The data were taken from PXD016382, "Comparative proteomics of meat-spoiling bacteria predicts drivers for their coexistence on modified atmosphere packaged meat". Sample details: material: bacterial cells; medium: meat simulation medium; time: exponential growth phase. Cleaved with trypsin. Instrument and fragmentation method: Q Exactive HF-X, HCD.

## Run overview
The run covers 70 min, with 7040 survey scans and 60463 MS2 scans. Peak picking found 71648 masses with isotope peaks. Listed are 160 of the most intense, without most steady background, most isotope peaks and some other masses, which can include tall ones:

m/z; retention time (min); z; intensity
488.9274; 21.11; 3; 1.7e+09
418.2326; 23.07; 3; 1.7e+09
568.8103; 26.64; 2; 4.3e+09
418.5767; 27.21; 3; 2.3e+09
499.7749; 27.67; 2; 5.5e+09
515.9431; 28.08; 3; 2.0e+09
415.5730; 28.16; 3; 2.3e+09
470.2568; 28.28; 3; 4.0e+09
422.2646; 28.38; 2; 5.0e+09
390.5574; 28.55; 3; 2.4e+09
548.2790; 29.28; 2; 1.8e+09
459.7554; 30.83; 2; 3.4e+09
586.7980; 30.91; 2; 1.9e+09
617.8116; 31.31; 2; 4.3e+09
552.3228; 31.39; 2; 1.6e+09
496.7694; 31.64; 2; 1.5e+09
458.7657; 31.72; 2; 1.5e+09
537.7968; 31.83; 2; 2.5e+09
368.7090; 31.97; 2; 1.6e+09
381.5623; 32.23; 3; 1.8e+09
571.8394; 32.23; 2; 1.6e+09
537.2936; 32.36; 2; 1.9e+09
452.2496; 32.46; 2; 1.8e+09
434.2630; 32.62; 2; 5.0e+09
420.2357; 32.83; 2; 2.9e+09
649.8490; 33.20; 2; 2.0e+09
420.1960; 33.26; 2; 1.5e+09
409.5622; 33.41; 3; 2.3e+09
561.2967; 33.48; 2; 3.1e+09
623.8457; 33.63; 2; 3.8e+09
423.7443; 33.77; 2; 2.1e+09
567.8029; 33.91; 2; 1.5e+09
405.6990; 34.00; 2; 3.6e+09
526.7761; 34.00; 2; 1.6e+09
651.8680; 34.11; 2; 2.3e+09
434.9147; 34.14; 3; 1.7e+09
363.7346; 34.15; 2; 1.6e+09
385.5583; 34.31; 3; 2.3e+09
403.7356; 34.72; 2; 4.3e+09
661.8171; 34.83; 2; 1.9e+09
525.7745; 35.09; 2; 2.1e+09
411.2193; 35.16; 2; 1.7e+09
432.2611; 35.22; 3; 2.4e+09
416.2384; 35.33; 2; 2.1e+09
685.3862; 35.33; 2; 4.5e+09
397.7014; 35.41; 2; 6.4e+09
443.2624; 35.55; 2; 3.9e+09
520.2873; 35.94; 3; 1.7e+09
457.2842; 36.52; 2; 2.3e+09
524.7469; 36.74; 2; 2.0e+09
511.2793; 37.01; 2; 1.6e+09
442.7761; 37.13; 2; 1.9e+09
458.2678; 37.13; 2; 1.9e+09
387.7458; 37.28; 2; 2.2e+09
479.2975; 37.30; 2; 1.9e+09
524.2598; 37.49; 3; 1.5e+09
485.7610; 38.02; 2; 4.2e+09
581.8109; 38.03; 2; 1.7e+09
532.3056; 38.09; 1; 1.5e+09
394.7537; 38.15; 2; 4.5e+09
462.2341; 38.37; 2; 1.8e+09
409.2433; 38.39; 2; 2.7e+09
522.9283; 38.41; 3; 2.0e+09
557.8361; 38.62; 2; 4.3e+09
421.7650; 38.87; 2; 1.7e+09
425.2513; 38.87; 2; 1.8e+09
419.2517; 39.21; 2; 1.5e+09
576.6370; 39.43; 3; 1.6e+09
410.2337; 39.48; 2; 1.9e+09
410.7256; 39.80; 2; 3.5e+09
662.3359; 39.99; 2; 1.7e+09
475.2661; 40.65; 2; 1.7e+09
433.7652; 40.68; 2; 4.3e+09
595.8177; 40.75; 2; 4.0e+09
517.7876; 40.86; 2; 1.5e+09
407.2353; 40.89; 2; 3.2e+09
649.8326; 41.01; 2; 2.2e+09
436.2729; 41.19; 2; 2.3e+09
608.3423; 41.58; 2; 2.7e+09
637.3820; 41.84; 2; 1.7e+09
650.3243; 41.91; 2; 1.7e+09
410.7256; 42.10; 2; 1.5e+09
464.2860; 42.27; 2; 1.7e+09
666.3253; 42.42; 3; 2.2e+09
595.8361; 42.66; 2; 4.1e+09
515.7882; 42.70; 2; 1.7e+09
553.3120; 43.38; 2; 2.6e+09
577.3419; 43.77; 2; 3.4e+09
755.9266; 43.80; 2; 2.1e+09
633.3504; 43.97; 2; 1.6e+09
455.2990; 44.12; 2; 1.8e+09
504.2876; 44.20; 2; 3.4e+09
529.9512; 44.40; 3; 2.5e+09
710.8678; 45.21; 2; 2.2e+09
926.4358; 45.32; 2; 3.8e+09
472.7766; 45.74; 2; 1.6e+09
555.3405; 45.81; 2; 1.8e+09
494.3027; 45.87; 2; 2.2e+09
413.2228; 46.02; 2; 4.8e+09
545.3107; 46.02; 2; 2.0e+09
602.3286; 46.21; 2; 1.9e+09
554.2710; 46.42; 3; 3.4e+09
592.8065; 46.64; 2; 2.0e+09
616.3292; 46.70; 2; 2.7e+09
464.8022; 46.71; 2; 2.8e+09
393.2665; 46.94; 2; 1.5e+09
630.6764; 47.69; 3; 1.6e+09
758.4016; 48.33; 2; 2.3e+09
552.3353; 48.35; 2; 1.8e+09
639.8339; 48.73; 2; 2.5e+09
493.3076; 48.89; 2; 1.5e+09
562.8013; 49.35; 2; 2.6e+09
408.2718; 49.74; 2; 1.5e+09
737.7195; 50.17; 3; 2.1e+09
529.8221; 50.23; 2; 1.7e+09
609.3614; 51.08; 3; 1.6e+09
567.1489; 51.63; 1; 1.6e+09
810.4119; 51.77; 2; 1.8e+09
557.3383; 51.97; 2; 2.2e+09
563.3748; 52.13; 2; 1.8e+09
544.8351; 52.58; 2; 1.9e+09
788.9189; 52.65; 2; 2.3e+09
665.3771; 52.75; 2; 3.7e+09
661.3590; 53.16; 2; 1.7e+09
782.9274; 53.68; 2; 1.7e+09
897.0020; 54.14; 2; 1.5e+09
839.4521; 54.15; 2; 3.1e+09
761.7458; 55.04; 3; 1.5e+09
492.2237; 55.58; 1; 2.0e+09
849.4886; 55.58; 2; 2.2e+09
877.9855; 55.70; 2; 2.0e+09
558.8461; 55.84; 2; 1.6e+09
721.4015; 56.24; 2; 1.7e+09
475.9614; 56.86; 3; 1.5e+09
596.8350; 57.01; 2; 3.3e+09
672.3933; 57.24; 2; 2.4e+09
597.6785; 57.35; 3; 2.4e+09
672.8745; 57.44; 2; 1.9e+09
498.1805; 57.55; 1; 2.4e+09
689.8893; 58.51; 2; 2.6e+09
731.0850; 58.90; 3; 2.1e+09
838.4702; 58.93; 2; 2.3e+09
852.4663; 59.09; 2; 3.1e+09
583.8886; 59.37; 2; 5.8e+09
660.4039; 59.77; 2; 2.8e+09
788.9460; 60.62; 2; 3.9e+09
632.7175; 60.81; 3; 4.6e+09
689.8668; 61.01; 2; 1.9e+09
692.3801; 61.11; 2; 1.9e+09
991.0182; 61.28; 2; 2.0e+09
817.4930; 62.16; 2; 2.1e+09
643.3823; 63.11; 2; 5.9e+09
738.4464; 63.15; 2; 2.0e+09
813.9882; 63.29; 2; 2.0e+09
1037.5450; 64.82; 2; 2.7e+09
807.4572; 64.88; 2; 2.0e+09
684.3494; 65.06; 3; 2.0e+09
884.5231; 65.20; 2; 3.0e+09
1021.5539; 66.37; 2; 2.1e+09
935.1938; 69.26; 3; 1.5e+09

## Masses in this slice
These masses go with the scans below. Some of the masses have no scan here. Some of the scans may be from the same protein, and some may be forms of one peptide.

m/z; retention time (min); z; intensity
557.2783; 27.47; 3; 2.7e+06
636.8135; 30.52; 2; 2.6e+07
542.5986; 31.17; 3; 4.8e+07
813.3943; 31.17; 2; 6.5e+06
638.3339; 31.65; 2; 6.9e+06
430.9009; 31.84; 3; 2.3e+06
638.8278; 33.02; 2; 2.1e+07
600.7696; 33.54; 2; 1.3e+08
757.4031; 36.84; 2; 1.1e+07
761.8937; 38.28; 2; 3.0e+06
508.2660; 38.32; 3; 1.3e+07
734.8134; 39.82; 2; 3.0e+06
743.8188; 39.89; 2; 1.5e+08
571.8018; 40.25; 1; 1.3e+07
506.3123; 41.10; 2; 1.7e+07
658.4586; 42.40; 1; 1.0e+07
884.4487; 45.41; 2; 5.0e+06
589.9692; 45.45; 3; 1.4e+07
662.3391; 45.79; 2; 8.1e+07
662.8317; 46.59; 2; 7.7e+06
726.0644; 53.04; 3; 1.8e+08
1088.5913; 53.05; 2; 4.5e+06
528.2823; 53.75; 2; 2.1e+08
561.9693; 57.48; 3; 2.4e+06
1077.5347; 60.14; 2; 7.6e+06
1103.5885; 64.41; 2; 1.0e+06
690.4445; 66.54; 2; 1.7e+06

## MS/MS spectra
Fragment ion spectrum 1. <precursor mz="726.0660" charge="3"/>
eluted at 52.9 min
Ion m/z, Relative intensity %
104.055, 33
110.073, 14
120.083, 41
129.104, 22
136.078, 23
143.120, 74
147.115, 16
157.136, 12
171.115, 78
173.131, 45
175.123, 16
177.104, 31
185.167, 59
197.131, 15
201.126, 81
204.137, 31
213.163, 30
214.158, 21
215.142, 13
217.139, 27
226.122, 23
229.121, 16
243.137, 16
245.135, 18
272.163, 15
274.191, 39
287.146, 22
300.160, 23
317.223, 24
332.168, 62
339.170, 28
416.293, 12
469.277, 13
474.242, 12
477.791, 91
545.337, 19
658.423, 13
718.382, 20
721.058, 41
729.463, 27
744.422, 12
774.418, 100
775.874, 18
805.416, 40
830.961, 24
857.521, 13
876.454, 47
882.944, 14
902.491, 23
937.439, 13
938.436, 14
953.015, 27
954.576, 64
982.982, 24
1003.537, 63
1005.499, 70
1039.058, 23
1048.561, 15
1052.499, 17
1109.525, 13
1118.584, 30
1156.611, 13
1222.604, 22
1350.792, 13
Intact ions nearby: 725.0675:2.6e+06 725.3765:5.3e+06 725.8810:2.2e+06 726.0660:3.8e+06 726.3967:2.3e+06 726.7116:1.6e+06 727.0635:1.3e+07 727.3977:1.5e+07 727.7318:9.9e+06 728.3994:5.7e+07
Top candidate: VATTGQMHGPELPQAIEVLGK (99%)
Fragment assignments: y(9)++ at 477.79; b(2) at 171.12; a(2) at 143.12; y(9) at 954.58; y(19)++ at 1003.54; imm M at 104.06; y(2) at 204.14; y(18)++ at 953.02; y(7) at 729.46; y(3) at 317.22; y(17)++ at 902.49; y(20)++ at 1039.06; y(1)-H2O at 129.10; b(12) at 1222.60; y(5) at 545.34; y(1) at 147.12; b(3) at 272.16; imm H at 110.07; y(8) at 857.52; b(11) at 1109.53; y(6) at 658.42; y(13) at 1350.79; y(9)-NH3++ at 469.28; y(4) at 416.29; y(14)++ at 744.42
Likely co-fragmented peptide: SLMIEASSIEDVR [z=2] - y(1) at 175.12; b(2) at 201.13; y(2) at 274.19; b(3) at 332.17; y(6) at 718.38; y(7) at 805.42; y(8) at 876.45; y(9) at 1005.50; y(10) at 1118.58

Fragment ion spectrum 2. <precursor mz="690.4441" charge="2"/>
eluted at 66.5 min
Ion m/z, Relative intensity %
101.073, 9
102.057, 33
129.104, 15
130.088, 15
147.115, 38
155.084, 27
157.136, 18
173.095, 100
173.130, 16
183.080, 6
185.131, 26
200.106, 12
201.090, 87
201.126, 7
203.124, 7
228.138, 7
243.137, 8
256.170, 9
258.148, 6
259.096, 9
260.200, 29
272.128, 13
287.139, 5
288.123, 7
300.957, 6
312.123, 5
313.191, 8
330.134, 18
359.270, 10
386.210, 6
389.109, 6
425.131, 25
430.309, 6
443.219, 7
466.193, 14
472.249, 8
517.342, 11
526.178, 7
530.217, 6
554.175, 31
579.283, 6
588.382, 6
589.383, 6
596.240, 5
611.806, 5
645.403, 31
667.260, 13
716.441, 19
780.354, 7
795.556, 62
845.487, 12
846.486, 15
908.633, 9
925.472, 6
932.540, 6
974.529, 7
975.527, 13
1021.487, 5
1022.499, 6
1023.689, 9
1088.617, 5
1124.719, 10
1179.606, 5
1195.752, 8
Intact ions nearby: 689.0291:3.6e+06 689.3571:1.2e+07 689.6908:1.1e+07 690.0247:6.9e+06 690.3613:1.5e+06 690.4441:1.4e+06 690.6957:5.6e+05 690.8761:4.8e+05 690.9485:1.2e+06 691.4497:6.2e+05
Top candidate: ALATDIPALILLR (90%)
Fragment assignments: y(7) at 795.56; b(2) at 185.13; a(2) at 157.14; y(10) at 1124.72; y(8) at 908.63; b(3) at 256.17; y(11) at 1195.75; b(5) at 472.25; y(11)-H2O++ at 589.38

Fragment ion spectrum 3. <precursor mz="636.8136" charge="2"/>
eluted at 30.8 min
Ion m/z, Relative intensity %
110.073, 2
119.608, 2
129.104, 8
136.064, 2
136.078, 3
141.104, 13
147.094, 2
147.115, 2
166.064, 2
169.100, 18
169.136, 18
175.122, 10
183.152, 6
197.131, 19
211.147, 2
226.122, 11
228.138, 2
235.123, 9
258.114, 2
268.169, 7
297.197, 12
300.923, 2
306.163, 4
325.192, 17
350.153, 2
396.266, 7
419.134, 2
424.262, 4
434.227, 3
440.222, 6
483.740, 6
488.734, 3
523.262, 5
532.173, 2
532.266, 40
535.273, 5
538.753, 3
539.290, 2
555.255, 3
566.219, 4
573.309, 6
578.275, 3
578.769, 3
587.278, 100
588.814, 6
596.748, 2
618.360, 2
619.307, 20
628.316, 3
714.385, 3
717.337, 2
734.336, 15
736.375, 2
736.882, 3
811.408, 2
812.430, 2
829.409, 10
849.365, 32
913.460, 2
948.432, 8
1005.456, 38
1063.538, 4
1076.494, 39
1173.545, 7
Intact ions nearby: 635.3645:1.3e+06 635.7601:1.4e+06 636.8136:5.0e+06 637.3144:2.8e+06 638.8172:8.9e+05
Top candidate: VPAGVDDGQQMR (99%)
Fragment assignments: y(11)++ at 587.28; y(10) at 1076.49; y(9) at 1005.46; y(7) at 849.37; y(5) at 619.31; b(2) at 197.13; a(2) at 169.14; int(PA) at 169.10; b(4) at 325.19; y(6) at 734.34; int(PA-CO) at 141.10; a(4) at 297.20; int(PAG) at 226.12; y(1) at 175.12; y(8) at 948.43; y(11) at 1173.55; a(5) at 396.27; b(3) at 268.17; int(PAGVD) at 440.22; b(5) at 424.26; y(2) at 306.16; y(10)++ at 538.75; y(3) at 434.23; y(11)-NH3++ at 578.77; y(11)-H2O++ at 578.28; b(6) at 539.29; int(AGV) at 228.14

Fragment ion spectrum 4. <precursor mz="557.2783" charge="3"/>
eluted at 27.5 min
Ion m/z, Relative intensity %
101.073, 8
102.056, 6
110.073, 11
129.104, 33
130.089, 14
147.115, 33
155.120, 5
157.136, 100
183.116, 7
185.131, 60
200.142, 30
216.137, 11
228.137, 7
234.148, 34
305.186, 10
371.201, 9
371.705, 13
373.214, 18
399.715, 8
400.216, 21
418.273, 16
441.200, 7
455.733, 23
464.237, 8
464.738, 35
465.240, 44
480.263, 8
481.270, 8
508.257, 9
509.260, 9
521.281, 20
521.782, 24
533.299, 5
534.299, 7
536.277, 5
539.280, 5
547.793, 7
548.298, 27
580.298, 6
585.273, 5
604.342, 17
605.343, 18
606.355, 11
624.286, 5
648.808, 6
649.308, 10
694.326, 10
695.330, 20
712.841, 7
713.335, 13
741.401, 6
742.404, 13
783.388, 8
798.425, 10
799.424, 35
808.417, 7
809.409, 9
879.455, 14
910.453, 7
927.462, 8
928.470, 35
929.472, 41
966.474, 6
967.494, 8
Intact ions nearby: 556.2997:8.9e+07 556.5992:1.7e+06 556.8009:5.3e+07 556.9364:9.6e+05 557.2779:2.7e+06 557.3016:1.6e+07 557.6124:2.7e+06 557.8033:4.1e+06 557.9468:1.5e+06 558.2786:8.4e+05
Top candidate: NLQQQEQQHYPEK (90%)
Fragment assignments: y(1) at 147.12; y(1)-H2O at 129.10; a(2) at 200.14; y(3) at 373.21; y(1)-NH3 at 130.09; y(11)-NH3++ at 713.34; imm H at 110.07; b(10)++ at 649.31; y(6)-H2O at 783.39; imm Q at 101.07; y(11)-H2O++ at 712.84; b(2) at 228.14; y(10)-H2O++ at 648.81; imm E at 102.06; y(4) at 536.28; y(9)-NH3++ at 585.27
Likely co-fragmented peptide: ALEGHADLASK [z=2] - b(2) at 185.13; y(2) at 234.15; y(3) at 305.19; y(4) at 418.27; b(5) at 508.26; y(5) at 533.30; y(6) at 604.34; b(7) at 694.33; y(7) at 741.40; y(8) at 798.43; y(9) at 927.46

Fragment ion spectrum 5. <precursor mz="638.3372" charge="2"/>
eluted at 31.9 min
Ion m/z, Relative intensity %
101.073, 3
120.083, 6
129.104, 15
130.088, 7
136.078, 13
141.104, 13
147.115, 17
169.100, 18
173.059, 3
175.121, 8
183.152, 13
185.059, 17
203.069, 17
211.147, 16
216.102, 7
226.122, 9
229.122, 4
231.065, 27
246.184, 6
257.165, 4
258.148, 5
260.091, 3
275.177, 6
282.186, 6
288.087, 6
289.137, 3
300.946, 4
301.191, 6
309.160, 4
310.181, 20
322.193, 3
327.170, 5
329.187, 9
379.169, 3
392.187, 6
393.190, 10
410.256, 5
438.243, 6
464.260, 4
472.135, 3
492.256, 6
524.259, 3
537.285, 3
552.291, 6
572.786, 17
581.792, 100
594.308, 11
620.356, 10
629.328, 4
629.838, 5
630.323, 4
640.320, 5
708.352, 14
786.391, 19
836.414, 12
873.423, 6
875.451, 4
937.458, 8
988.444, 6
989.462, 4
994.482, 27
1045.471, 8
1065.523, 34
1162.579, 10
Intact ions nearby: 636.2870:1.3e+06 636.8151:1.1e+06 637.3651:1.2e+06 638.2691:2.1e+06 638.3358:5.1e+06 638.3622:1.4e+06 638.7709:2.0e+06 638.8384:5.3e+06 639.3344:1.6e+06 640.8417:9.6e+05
Top candidate: IPAGTQNGTNFR (99%)
Fragment assignments: y(11)++ at 581.79; y(10) at 1065.52; y(9) at 994.48; int(PA) at 169.10; y(11)-H2O++ at 572.79; b(2) at 211.15; y(6) at 708.35; a(2) at 183.15; int(PA-CO) at 141.10; y(7) at 836.41; y(5) at 594.31; y(11) at 1162.58; int(PAG) at 226.12; y(8) at 937.46; y(1) at 175.12; int(TN) at 216.10; imm F at 120.08; b(3) at 282.19; int(PAGT) at 327.17; precursor-H2O++ at 629.33; y(4) at 537.29; y(2) at 322.19; y(10)-H2O++ at 524.26; imm Q at 101.07
Likely co-fragmented peptide: DDGNSFSNYQK [z=2] - y(1) at 147.12; b(2) at 231.07; y(2) at 275.18; b(3) at 288.09; y(3) at 438.24; y(6) at 786.39; y(7) at 873.42

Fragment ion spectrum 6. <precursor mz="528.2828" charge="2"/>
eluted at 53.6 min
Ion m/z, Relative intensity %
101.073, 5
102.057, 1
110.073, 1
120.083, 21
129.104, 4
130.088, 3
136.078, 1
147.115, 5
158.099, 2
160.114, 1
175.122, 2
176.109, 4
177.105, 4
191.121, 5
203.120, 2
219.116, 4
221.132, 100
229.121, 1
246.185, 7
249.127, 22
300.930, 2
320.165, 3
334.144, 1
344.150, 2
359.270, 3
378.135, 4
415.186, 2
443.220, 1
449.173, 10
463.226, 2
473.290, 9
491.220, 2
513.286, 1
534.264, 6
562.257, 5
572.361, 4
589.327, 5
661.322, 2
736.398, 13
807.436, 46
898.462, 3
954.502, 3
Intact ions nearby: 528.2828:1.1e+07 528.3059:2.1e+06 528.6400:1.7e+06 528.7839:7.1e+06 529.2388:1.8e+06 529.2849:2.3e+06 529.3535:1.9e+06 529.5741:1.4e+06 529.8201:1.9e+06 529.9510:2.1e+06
Top candidate: TFAFDDIVK (99%)
Fragment assignments: a(2) at 221.13; y(7) at 807.44; b(2) at 249.13; imm F at 120.08; y(6) at 736.40; int(AFDD) at 449.17; y(2) at 246.19; y(1) at 147.12; y(5) at 589.33; int(FA-CO) at 191.12; y(1)-H2O at 129.10; int(FA) at 219.12; int(FDD) at 378.14; b(3) at 320.17; y(3) at 359.27; y(1)-NH3 at 130.09; y(8) at 954.50; int(DDI) at 344.15; int(FDDI) at 491.22; int(AFD) at 334.14; int(DDIV) at 443.22; int(DI) at 229.12

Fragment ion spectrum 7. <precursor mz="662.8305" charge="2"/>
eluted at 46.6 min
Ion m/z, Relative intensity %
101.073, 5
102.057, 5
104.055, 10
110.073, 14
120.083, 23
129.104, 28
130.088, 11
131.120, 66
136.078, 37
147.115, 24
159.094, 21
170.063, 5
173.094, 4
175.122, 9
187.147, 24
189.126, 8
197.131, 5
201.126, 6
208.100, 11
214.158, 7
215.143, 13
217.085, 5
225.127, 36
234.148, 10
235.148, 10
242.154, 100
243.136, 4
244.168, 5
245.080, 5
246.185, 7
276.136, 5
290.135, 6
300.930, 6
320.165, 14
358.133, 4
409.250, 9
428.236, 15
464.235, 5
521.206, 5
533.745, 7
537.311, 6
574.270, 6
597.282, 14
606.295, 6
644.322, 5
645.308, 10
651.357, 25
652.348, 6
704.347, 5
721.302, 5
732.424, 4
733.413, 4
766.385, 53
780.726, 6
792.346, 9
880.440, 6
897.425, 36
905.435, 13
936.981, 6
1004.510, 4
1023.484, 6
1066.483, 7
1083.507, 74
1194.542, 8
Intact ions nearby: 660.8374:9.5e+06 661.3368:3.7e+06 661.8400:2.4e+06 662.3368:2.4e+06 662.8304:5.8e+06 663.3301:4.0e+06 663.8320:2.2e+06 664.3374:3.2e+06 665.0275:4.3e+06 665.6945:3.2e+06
Top candidate: LQWMN(deam)NQYVK (90%); else LQWMNN(deam)QYVK (10%)
These differ only in where the modification sits.
Fragment assignments (top candidate): b(2) at 242.15; y(8) at 1083.51; y(6) at 766.39; imm Y at 136.08; b(2)-NH3 at 225.13; y(7) at 897.43; y(1)-H2O at 129.10; y(5) at 651.36; y(1) at 147.12; imm W at 159.09; b(3) at 428.24; y(1)-NH3 at 130.09; imm M at 104.06; y(3) at 409.25; y(9)-NH3 at 1194.54; y(2) at 246.19; a(2) at 214.16; y(8)-NH3 at 1066.48; y(8)-NH3++ at 533.75; y(4) at 537.31; imm Q at 101.07; int(N(deam)NQY) at 521.21

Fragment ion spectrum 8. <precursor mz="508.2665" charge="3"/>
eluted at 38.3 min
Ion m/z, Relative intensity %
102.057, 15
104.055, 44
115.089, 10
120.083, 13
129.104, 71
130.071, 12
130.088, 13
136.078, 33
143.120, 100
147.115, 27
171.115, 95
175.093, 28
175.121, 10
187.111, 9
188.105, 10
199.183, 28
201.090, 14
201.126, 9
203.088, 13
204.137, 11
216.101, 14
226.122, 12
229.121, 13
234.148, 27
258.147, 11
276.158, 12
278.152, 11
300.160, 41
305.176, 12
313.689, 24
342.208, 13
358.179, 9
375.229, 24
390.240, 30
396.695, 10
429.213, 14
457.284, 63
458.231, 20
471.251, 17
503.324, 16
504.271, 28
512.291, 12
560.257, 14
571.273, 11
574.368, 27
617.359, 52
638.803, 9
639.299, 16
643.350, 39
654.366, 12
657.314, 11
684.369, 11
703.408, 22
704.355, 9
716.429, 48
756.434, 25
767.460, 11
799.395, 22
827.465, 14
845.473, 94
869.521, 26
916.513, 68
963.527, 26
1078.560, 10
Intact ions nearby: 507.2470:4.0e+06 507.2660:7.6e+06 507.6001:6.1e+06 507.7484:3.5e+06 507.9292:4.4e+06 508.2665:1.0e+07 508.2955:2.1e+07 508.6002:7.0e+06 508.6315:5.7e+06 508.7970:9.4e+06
Top candidate: MANKDPYEALGVSK (99%)
Fragment assignments: y(1)-H2O at 129.10; imm M at 104.06; imm Y at 136.08; y(4) at 390.24; a(2) at 175.09; y(2) at 234.15; y(6) at 574.37; y(1) at 147.12; y(9) at 963.53; y(7) at 703.41; y(5) at 503.32; b(6)-H2O at 639.30; imm E at 102.06; b(5) at 560.26; int(ANKD) at 429.21; y(1)-NH3 at 130.09; b(2) at 203.09; b(6) at 657.31; y(10) at 1078.56; int(NKD) at 358.18; y(4)-NH3++ at 187.11
Likely co-fragmented peptide: VAEVIEVEK [z=2] - b(2) at 171.12; y(2) at 276.16; b(3) at 300.16; y(3) at 375.23; y(4) at 504.27; y(5) at 617.36; y(6) at 716.43; y(7) at 845.47; y(8) at 916.51

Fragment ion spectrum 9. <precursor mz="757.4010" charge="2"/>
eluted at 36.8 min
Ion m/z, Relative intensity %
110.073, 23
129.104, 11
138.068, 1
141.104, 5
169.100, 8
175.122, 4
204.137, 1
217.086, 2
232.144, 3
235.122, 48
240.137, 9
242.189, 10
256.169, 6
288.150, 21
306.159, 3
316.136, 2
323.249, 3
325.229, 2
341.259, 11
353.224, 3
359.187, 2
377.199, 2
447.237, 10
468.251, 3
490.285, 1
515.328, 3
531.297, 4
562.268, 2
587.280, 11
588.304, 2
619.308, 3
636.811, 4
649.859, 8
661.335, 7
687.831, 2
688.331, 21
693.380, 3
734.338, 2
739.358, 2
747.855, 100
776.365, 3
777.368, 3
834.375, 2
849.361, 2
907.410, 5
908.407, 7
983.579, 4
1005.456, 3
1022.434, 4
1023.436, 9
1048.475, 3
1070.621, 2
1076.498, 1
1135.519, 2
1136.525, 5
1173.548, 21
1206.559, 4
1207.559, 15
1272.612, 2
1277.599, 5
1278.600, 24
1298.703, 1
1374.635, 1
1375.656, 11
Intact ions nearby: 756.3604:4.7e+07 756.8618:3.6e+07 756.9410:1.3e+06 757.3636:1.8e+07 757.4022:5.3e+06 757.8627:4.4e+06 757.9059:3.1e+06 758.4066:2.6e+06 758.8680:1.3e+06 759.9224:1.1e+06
Against scan 3, the neutral mass is about 241.17 Da heavier. Shared peaks include that scan's y(2), y(5), y(6), y(7), y(9), y(10), y(11) and y(11)++.
Top candidate: LKVPAGVDDGQQMR (90%)
Fragment assignments: y(11) at 1173.55; y(11)++ at 587.28; b(3) at 341.26; b(2) at 242.19; b(13)-H2O++ at 661.34; y(1) at 175.12; y(12)++ at 636.81; b(3)-H2O at 323.25; y(9) at 1005.46; b(10)-NH3++ at 468.25; y(5) at 619.31; y(2) at 306.16; y(12) at 1272.61; y(7) at 849.36; y(6) at 734.34; y(10) at 1076.50
Likely co-fragmented peptide: HPAALDMDVDNTGR [z=2] - y(2) at 232.14; b(2) at 235.12; b(4) at 377.20; y(4) at 447.24; b(5) at 490.29; y(5) at 562.27; y(7) at 776.37; y(8) at 907.41; y(9) at 1022.43; y(10) at 1135.52; y(11) at 1206.56; y(12) at 1277.60

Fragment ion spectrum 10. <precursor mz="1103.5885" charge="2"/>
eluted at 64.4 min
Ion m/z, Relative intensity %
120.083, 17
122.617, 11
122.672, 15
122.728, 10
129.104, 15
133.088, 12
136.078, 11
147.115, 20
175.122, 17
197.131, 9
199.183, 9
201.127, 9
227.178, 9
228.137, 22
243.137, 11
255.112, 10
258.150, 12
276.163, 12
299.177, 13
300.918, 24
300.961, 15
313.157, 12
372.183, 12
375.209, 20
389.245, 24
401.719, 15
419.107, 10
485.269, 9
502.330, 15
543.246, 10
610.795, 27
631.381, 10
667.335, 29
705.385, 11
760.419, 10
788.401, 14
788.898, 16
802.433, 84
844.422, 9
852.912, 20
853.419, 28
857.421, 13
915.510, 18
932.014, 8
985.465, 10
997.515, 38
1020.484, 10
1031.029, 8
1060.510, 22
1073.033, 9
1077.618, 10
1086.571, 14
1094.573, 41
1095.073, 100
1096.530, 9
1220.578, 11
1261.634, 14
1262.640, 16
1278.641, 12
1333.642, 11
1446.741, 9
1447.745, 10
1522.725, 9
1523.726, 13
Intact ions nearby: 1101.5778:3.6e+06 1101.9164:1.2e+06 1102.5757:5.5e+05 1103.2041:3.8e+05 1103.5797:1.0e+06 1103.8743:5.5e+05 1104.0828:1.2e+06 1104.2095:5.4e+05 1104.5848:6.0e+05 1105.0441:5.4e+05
Top candidate: QSERNEIYAELIEELLEK (90%)
Fragment assignments: precursor-NH3++ at 1095.07; precursor-H2O++ at 1094.57; b(11)++ at 667.34; b(14)++ isotope at 853.42; b(10)++ at 610.80; y(3) at 389.25; b(14)++ at 852.91; y(1) at 147.12; b(13)++ isotope at 788.90; y(1)-H2O at 129.10; y(4) at 502.33; b(13)++ at 788.40; b(7) at 857.42; int(IEE) at 372.18; y(2) at 276.16; y(2)-H2O at 258.15; b(10) at 1220.58; imm Y at 136.08; b(11) at 1333.64; y(6) at 760.42; b(8) at 1020.48; b(12) isotope at 1447.75; y(5) at 631.38; int(ELIE) at 485.27; b(14)-NH3++ at 844.42; b(12) at 1446.74; y(17)-NH3++ at 1031.03

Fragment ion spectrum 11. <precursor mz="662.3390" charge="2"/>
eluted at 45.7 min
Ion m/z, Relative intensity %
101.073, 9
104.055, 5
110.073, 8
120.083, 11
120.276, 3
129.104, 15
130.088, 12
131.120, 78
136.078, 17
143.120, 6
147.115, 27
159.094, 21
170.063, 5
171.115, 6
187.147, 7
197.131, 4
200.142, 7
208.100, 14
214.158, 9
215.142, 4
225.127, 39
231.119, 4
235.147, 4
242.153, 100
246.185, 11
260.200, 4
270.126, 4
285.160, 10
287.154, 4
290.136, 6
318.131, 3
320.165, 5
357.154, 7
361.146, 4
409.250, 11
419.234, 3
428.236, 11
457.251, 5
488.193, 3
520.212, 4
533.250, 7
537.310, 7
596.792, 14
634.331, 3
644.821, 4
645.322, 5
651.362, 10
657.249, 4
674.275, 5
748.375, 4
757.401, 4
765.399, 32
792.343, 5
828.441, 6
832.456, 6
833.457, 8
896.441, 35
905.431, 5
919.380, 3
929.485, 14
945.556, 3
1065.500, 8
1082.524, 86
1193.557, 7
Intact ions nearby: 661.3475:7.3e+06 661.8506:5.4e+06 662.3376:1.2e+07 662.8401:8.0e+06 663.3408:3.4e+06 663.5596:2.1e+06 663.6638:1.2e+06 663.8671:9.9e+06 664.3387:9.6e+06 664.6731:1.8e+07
Against scan 7, this peptide measures about 0.98 Da lighter. The peaks in common include that scan's b(2), b(3), y(1), y(2), y(3), y(4) and y(5). Moved by the same mass: scan 7's y(6) to 765.40, y(7) to 896.44, y(8) to 1082.52.
Top candidate: LQWMNNQYVK (99%)
Fragment assignments: b(2) at 242.15; y(8) at 1082.52; b(2)-NH3 at 225.13; y(7) at 896.44; y(6) at 765.40; y(1) at 147.12; imm W at 159.09; imm Y at 136.08; y(1)-H2O at 129.10; y(1)-NH3 at 130.09; y(3) at 409.25; b(3) at 428.24; y(2) at 246.19; y(5) at 651.36; a(2) at 214.16; imm Q at 101.07; y(8)-NH3 at 1065.50; y(4) at 537.31; y(8)-NH3++ at 533.25; int(NNQ) at 357.15; y(9)-NH3 at 1193.56; int(WM-CO) at 290.14; imm M at 104.06; y(6)-NH3 at 748.38; int(WM) at 318.13; y(5)-NH3 at 634.33

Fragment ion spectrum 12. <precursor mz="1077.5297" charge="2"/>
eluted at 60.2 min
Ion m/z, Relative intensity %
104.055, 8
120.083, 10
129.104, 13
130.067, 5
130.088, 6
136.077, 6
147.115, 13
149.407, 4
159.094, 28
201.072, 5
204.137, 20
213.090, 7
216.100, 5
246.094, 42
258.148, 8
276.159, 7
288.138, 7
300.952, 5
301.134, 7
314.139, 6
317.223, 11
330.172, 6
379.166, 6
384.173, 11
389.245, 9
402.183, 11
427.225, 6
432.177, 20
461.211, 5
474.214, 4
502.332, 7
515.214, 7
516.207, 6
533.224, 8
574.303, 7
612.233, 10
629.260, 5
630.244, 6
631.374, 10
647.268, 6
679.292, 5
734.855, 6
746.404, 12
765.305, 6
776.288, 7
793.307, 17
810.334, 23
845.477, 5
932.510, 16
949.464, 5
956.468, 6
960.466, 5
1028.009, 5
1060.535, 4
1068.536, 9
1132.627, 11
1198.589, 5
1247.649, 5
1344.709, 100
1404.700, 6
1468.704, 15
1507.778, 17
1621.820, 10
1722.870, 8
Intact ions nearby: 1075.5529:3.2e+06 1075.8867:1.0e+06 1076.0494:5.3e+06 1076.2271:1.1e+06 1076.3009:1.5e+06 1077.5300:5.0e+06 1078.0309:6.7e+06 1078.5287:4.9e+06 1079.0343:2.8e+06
Top candidate: MNWTNYPDSLSVDELLEK (90%)
Fragment assignments: y(12) at 1344.71; b(2) at 246.09; imm W at 159.09; b(6) at 810.33; b(3) at 432.18; y(13) at 1507.78; b(6)-NH3 at 793.31; y(8) at 932.51; y(1) at 147.12; y(1)-H2O at 129.10; y(6) at 746.40; int(NWT) at 402.18; y(10) at 1132.63; int(NWT-H2O) at 384.17; y(5) at 631.37; y(14) at 1621.82; y(3) at 389.25; y(2)-H2O at 258.15; b(4) at 533.22; y(15) at 1722.87; imm M at 104.06; b(4)-H2O at 515.21; y(2) at 276.16; int(NW) at 301.13; int(WT) at 288.14; y(4) at 502.33; int(PD) at 213.09; b(5)-NH3 at 630.24; int(TNY) at 379.17; b(5) at 647.27; y(1)-NH3 at 130.09; imm Y at 136.08; y(7) at 845.48; b(5)-H2O at 629.26; int(TN) at 216.10; y(11) at 1247.65

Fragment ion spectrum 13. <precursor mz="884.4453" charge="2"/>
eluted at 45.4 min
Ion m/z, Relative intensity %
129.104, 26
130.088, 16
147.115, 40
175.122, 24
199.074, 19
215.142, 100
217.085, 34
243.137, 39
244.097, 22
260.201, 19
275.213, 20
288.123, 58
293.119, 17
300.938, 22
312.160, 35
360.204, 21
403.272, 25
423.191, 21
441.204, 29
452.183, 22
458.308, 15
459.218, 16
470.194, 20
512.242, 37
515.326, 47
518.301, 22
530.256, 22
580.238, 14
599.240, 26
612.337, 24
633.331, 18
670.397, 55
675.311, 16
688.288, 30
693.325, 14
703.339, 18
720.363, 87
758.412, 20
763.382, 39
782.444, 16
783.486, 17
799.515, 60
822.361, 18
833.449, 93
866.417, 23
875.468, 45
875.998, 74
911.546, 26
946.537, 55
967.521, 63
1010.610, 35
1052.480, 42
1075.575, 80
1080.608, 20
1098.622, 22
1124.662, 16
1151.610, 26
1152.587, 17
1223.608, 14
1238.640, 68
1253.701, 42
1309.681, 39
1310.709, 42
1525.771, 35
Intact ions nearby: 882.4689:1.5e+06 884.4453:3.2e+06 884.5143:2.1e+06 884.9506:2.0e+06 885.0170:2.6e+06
Top candidate: EISEAYEILSDDQKK (99%)
Fragment assignments: a(2) at 215.14; y(7) at 833.45; y(6) at 720.36; y(9) at 1075.58; y(10) at 1238.64; int(SEA) at 288.12; y(8) at 946.54; y(1) at 147.12; b(2) at 243.14; y(13)++ at 763.38; y(11) at 1309.68; b(5)-H2O at 512.24; y(13) at 1525.77; b(3)-H2O at 312.16; int(SE) at 217.09; b(4)-H2O at 441.20; y(1)-H2O at 129.10; y(3) at 403.27; y(4) at 518.30; int(DQ) at 244.10; b(5) at 530.26; y(2) at 275.21; int(SE-H2O) at 199.07; b(7) at 822.36; y(6)-NH3 at 703.34; y(5) at 633.33; int(YE) at 293.12; b(6)-H2O at 675.31; y(1)-NH3 at 130.09; b(4) at 459.22; b(6) at 693.33

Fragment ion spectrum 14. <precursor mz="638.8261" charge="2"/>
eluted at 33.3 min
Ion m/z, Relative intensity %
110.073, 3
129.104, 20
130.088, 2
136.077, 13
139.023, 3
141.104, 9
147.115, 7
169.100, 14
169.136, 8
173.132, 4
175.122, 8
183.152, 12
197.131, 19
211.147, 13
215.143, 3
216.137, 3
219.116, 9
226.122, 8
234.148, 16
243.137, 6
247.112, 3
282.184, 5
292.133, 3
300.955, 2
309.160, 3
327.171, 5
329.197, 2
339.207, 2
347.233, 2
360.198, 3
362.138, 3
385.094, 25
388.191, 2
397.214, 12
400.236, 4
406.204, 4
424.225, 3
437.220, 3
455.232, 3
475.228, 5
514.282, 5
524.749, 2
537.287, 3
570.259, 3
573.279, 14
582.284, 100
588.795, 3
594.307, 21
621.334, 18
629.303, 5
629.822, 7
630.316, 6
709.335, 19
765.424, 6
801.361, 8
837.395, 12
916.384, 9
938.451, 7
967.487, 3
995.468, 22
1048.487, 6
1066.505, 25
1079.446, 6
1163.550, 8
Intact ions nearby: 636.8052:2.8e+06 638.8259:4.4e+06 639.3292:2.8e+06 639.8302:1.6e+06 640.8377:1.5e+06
Relative to scan 5, the neutral mass is about 0.98 Da heavier. Recurring here: that scan's b(2), b(3), y(1), y(4) and y(5). Shifted by that mass: scan 5's y(6) to 709.34, y(7) to 837.40, y(8) to 938.45, y(9) to 995.47, y(10) to 1066.51.
Top candidate: IPAGTQN(deam)GTNFR (99%)
Fragment assignments: y(11)++ at 582.28; y(10) at 1066.51; y(9) at 995.47; y(5) at 594.31; y(6) at 709.34; int(PA) at 169.10; y(11)-H2O++ at 573.28; b(2) at 211.15; y(7) at 837.40; a(2) at 183.15; int(PA-CO) at 141.10; y(1) at 175.12; y(11) at 1163.55; int(PAG) at 226.12; y(8) at 938.45; precursor-H2O++ at 629.82; precursor-NH3++ at 630.32; y(10)-H2O at 1048.49; int(PAGT) at 327.17; b(3) at 282.18; int(PAGTQN(deam)) at 570.26; int(PAGTQ) at 455.23; y(4) at 537.29; y(10)-H2O++ at 524.75; b(4) at 339.21

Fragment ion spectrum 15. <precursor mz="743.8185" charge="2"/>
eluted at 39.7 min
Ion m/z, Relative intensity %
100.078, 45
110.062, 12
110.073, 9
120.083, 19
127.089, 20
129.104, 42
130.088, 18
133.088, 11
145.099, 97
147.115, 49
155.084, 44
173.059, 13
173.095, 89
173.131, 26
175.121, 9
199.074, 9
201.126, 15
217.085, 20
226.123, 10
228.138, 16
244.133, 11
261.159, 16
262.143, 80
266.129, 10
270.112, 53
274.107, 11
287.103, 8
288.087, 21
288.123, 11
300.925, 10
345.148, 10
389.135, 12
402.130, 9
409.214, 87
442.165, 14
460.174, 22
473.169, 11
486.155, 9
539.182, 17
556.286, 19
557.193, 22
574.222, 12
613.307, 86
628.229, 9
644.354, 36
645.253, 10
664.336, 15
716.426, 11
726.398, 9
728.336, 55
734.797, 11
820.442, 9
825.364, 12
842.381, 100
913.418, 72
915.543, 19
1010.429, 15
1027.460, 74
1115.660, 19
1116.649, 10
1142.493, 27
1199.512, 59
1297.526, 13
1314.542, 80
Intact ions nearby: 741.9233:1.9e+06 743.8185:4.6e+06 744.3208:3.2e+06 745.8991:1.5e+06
Top candidate: ATDGDNANDGFFDK (99%)
Fragment assignments: y(7) at 842.38; a(2) at 145.10; b(2) at 173.10; y(3) at 409.21; y(5) at 613.31; y(12) at 1314.54; y(2) at 262.14; y(9) at 1027.46; y(8) at 913.42; y(11) at 1199.51; y(6) at 728.34; b(3)-H2O at 270.11; y(1) at 147.12; b(2)-H2O at 155.08; y(1)-H2O at 129.10; y(10) at 1142.49; b(6)-NH3 at 557.19; b(5) at 460.17; int(DGD) at 288.09; int(TD) at 217.09; y(4) at 556.29; imm F at 120.08; y(1)-NH3 at 130.09; y(9)-NH3 at 1010.43; b(5)-H2O at 442.17; y(12)-NH3 at 1297.53; int(DG) at 173.06; int(TDGD) at 389.14; b(6) at 574.22; int(TDG) at 274.11; b(3) at 288.12; y(2)-H2O at 244.13; b(7) at 645.25; b(4) at 345.15; int(TD-H2O) at 199.07; int(DGDN) at 402.13; b(7)-NH3 at 628.23; int(GDN) at 287.10

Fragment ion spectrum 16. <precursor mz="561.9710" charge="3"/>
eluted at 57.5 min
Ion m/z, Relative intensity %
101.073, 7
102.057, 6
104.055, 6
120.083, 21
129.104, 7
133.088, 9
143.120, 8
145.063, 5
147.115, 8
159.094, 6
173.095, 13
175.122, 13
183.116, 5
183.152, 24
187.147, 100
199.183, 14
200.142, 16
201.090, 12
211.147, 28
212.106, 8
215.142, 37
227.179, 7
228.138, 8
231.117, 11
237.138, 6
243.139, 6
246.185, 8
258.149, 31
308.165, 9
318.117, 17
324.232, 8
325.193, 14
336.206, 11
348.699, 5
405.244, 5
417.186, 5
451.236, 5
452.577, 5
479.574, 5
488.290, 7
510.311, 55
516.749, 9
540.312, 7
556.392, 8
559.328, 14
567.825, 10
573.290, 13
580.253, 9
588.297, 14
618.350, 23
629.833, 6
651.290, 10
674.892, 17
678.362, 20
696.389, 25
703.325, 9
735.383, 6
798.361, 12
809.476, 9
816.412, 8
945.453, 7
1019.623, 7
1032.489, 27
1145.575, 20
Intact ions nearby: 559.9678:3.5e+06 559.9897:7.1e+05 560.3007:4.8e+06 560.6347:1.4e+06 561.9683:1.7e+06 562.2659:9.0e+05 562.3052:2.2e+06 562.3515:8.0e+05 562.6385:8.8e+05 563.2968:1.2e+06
Top candidate: TLNPLLSEIDHFER (99%)
Fragment assignments: a(2) at 187.15; b(2) at 215.14; y(8) at 1032.49; imm F at 120.08; y(9) at 1145.58; y(11)++ at 678.36; int(LNP) at 325.19; y(4) at 588.30; y(9)++ at 573.29; y(1) at 175.12; y(5) at 703.33; y(8)++ at 516.75; int(PLL) at 324.23; y(6) at 816.41; y(7) at 945.45; int(PLLSE) at 540.31; y(10)++ at 629.83; imm E at 102.06; y(12)++ at 735.38; y(3) at 451.24; y(11)+++ at 452.58

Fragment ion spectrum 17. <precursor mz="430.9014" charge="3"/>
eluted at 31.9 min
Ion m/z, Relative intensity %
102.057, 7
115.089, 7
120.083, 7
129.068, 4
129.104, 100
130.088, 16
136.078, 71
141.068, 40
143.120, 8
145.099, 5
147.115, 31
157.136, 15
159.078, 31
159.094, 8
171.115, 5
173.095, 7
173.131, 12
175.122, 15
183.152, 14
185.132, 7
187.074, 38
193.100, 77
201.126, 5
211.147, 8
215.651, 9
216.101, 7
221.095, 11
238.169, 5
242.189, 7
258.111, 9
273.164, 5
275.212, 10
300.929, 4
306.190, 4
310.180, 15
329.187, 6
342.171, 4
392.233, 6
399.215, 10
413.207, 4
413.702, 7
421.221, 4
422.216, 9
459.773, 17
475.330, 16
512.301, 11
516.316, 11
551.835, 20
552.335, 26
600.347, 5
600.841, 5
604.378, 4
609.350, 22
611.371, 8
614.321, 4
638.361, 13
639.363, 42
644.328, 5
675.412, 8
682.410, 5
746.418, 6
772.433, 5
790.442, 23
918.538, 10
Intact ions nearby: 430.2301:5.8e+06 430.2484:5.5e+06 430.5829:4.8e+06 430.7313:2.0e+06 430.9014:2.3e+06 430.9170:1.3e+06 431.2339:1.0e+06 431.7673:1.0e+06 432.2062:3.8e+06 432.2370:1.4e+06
Top candidate: unidentified

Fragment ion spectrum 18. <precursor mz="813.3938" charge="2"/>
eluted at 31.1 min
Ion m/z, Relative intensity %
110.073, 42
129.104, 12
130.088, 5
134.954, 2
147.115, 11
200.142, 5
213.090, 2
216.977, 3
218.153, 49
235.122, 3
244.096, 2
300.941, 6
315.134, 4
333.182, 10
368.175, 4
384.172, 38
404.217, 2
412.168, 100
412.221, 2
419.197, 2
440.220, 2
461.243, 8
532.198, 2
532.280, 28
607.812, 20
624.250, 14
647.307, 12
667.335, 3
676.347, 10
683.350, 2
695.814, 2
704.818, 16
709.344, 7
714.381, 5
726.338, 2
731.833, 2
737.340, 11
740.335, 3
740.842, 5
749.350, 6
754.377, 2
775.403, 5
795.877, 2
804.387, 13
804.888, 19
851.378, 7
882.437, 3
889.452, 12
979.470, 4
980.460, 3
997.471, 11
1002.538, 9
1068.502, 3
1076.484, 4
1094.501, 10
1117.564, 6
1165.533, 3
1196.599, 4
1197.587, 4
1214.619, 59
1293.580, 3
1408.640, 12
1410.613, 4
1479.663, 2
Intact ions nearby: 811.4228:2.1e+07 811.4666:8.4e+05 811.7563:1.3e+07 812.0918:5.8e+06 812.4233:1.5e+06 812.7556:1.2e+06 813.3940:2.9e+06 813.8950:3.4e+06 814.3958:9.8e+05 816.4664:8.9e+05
Top candidate: (pyro)-QYHPDINKDAGADAK (99%)
Fragment assignments: b(3) at 412.17; y(12) at 1214.62; y(2) at 218.15; imm H at 110.07; a(3) at 384.17; y(6) at 532.28; y(12)++ at 607.81; precursor-NH3++ at 804.89; b(13)++ at 704.82; b(5) at 624.25; precursor-H2O++ at 804.39; y(9) at 889.45; y(1)-H2O at 129.10; b(13) at 1408.64; y(7) at 647.31; y(1) at 147.12; b(6) at 737.34; y(13)++ at 676.35; y(3) at 333.18; b(9) at 1094.50; y(10) at 1002.54; y(5) at 461.24; b(7) at 851.38; a(6) at 709.34; y(11) at 1117.56; y(2)-H2O at 200.14; y(1)-NH3 at 130.09; y(8) at 775.40; b(14)++ isotope at 740.84; y(12)-NH3 at 1197.59; y(12)-H2O at 1196.60; b(8) at 979.47; int(DAGA) at 315.13; b(9)-H2O at 1076.48; int(HP) at 235.12; b(14)++ at 740.34; y(13)-H2O++ at 667.34; b(10) at 1165.53; b(13)-H2O++ at 695.81; b(14) at 1479.66; y(4) at 404.22; int(PD) at 213.09; int(PDIN) at 440.22; b(14)-NH3++ at 731.83; int(DAG) at 244.10; int(PDINKD) at 683.35

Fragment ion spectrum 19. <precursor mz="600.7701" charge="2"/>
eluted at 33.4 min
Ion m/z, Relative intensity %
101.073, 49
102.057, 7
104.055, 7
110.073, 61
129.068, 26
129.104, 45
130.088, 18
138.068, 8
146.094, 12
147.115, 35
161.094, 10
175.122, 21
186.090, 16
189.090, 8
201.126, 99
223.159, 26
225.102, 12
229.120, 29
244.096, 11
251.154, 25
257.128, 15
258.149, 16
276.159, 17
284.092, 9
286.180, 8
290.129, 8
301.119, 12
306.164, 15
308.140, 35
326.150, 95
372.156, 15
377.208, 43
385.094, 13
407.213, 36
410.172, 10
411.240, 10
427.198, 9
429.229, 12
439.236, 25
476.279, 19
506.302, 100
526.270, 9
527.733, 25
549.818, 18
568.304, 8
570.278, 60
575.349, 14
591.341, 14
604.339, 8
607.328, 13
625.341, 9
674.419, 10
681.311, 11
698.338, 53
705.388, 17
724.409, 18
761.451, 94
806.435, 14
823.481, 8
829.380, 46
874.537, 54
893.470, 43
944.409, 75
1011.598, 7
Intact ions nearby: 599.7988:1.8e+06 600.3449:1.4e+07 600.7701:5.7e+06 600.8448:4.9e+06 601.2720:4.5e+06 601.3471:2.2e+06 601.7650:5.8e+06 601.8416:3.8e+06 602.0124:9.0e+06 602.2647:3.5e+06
Top candidate: AGQDMQYTMR (99%)
Fragment assignments: y(7) at 944.41; y(4) at 570.28; y(5) at 698.34; a(2) at 101.07; y(6) at 829.38; y(3) at 407.21; b(2) at 129.07; y(8)-H2O++ at 527.73; y(1) at 175.12; y(2) at 306.16; b(4) at 372.16; b(3) at 257.13; int(GQD) at 301.12; y(5)-NH3 at 681.31; imm M at 104.06
Likely co-fragmented peptide: TSHISVVVTEK [z=2] - y(1) at 147.12; b(2) at 189.09; y(2) at 276.16; b(3) at 326.15; y(3) at 377.21; b(4) at 439.24; y(4) at 476.28; b(5) at 526.27; y(5) at 575.35; b(6) at 625.34; y(6) at 674.42; b(7) at 724.41; y(7) at 761.45; b(8) at 823.48; y(8) at 874.54; y(9) at 1011.60

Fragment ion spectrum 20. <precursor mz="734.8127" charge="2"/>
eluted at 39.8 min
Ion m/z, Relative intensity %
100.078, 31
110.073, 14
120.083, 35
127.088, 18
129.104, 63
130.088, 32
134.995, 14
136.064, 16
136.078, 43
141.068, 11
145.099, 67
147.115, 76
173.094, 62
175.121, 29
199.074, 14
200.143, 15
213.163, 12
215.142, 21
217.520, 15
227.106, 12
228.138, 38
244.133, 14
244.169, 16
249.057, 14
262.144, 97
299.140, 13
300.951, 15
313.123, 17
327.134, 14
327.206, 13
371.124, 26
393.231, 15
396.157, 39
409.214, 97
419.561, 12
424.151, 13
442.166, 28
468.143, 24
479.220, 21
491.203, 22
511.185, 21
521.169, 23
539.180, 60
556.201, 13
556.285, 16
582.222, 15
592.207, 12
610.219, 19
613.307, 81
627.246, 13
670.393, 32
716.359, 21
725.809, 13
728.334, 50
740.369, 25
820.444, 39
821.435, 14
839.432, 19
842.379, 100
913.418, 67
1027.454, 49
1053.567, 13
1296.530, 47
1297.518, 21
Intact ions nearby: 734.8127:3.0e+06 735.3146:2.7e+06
Relative to scan 15, the neutral mass is about 18.01 Da lighter. The peaks in common include scan 15's y(2), y(3), y(4), y(5), y(6), y(7), y(8) and y(9). Moved by the same mass: scan 15's b(4) to 327.13, b(5) to 442.17, b(7) to 627.25, y(12) to 1296.53.
Top candidate: ATD(-h2o)GDNANDGFFDK (60%); else ATDGD(-h2o)NANDGFFDK (25%)
These differ only in where the modification sits.
Fragment assignments (top candidate): y(7) at 842.38; y(3) at 409.21; y(2) at 262.14; y(5) at 613.31; y(1) at 147.12; y(8) at 913.42; a(2) at 145.10; y(1)-H2O at 129.10; b(2) at 173.09; b(6)-NH3 at 539.18; y(6) at 728.33; y(9) at 1027.45; y(12) at 1296.53; imm F at 120.08; y(1)-NH3 at 130.09; b(5) at 442.17; int(TD(-h2o)GD) at 371.12; b(7)-NH3 at 610.22; y(4) at 556.29; int(TD(-h2o)) at 199.07; b(4) at 327.13; y(2)-H2O at 244.13; a(4) at 299.14; precursor-H2O++ at 725.81; b(5)-H2O at 424.15; b(7) at 627.25

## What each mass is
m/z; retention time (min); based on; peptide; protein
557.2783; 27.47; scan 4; NLQQQEQQHYPEK; Putative endonuclease Z1 domain-containing protein (A0A1D2LAA9)
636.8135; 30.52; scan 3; VPAGVDDGQQMR; dnaJ
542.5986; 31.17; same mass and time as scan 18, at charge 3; (pyro)-QYHPDINKDAGADAK; dnaJ
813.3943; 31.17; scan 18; (pyro)-QYHPDINKDAGADAK; dnaJ
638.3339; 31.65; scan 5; IPAGTQNGTNFR; dnaJ
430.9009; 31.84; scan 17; unknown; -
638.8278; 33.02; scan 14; IPAGTQN(deam)GTNFR; dnaJ
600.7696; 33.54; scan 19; AGQDMQYTMR; dnaJ
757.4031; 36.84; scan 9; LKVPAGVDDGQQMR; dnaJ
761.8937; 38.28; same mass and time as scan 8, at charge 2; MANKDPYEALGVSK; dnaJ
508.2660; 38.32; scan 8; MANKDPYEALGVSK; dnaJ
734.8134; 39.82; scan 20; ATD(-h2o)GDNANDGFFDK (site uncertain); dnaJ
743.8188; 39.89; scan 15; ATDGDNANDGFFDK; dnaJ
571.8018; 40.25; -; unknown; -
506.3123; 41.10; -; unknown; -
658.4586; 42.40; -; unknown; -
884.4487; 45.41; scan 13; EISEAYEILSDDQKK; dnaJ
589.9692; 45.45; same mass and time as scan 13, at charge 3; EISEAYEILSDDQKK; dnaJ
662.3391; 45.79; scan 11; LQWMNNQYVK; gltX
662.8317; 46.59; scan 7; LQWMN(deam)NQYVK (site uncertain); gltX
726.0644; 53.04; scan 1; VATTGQMHGPELPQAIEVLGK; gltX
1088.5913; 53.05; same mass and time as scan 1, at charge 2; VATTGQMHGPELPQAIEVLGK; gltX
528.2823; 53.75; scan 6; TFAFDDIVK; gltX
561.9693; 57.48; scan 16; TLNPLLSEIDHFER; Magnesium transporter CorA (A0A1D2LAU8)
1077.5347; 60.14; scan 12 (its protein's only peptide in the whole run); MNWTNYPDSLSVDELLEK; Uncharacterized protein (A0A1D2LF27) (rests on one peptide)
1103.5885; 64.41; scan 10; QSERNEIYAELIEELLEK; gltX
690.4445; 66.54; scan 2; ALATDIPALILLR; Putative endonuclease Z1 domain-containing protein (A0A1D2LAA9)

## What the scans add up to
- Scans 1, 6, 7, 10 and 11: 4 peptides of Glutamate--tRNA ligase (gltX, A0A1D2LJ95). These scans cover residues 88-105, 167-175, 324-333 and 458-478 of its 489 residues.
- Scans 2 and 4: 2 peptides of Putative endonuclease Z1 domain-containing protein (CNY62_12600, A0A1D2LAA9). These scans cover residues 314-326 and 681-693 of its 730 residues.
- Scans 3, 5, 8, 9, 13, 14, 15, 18, 19 and 20: 8 peptides of Chaperone protein DnaJ (dnaJ, A0A1D2LEQ7). These scans cover residues 1-14, 31-45, 48-62, 115-124, 161-174, 240-251 and 294-307 of its 315 residues.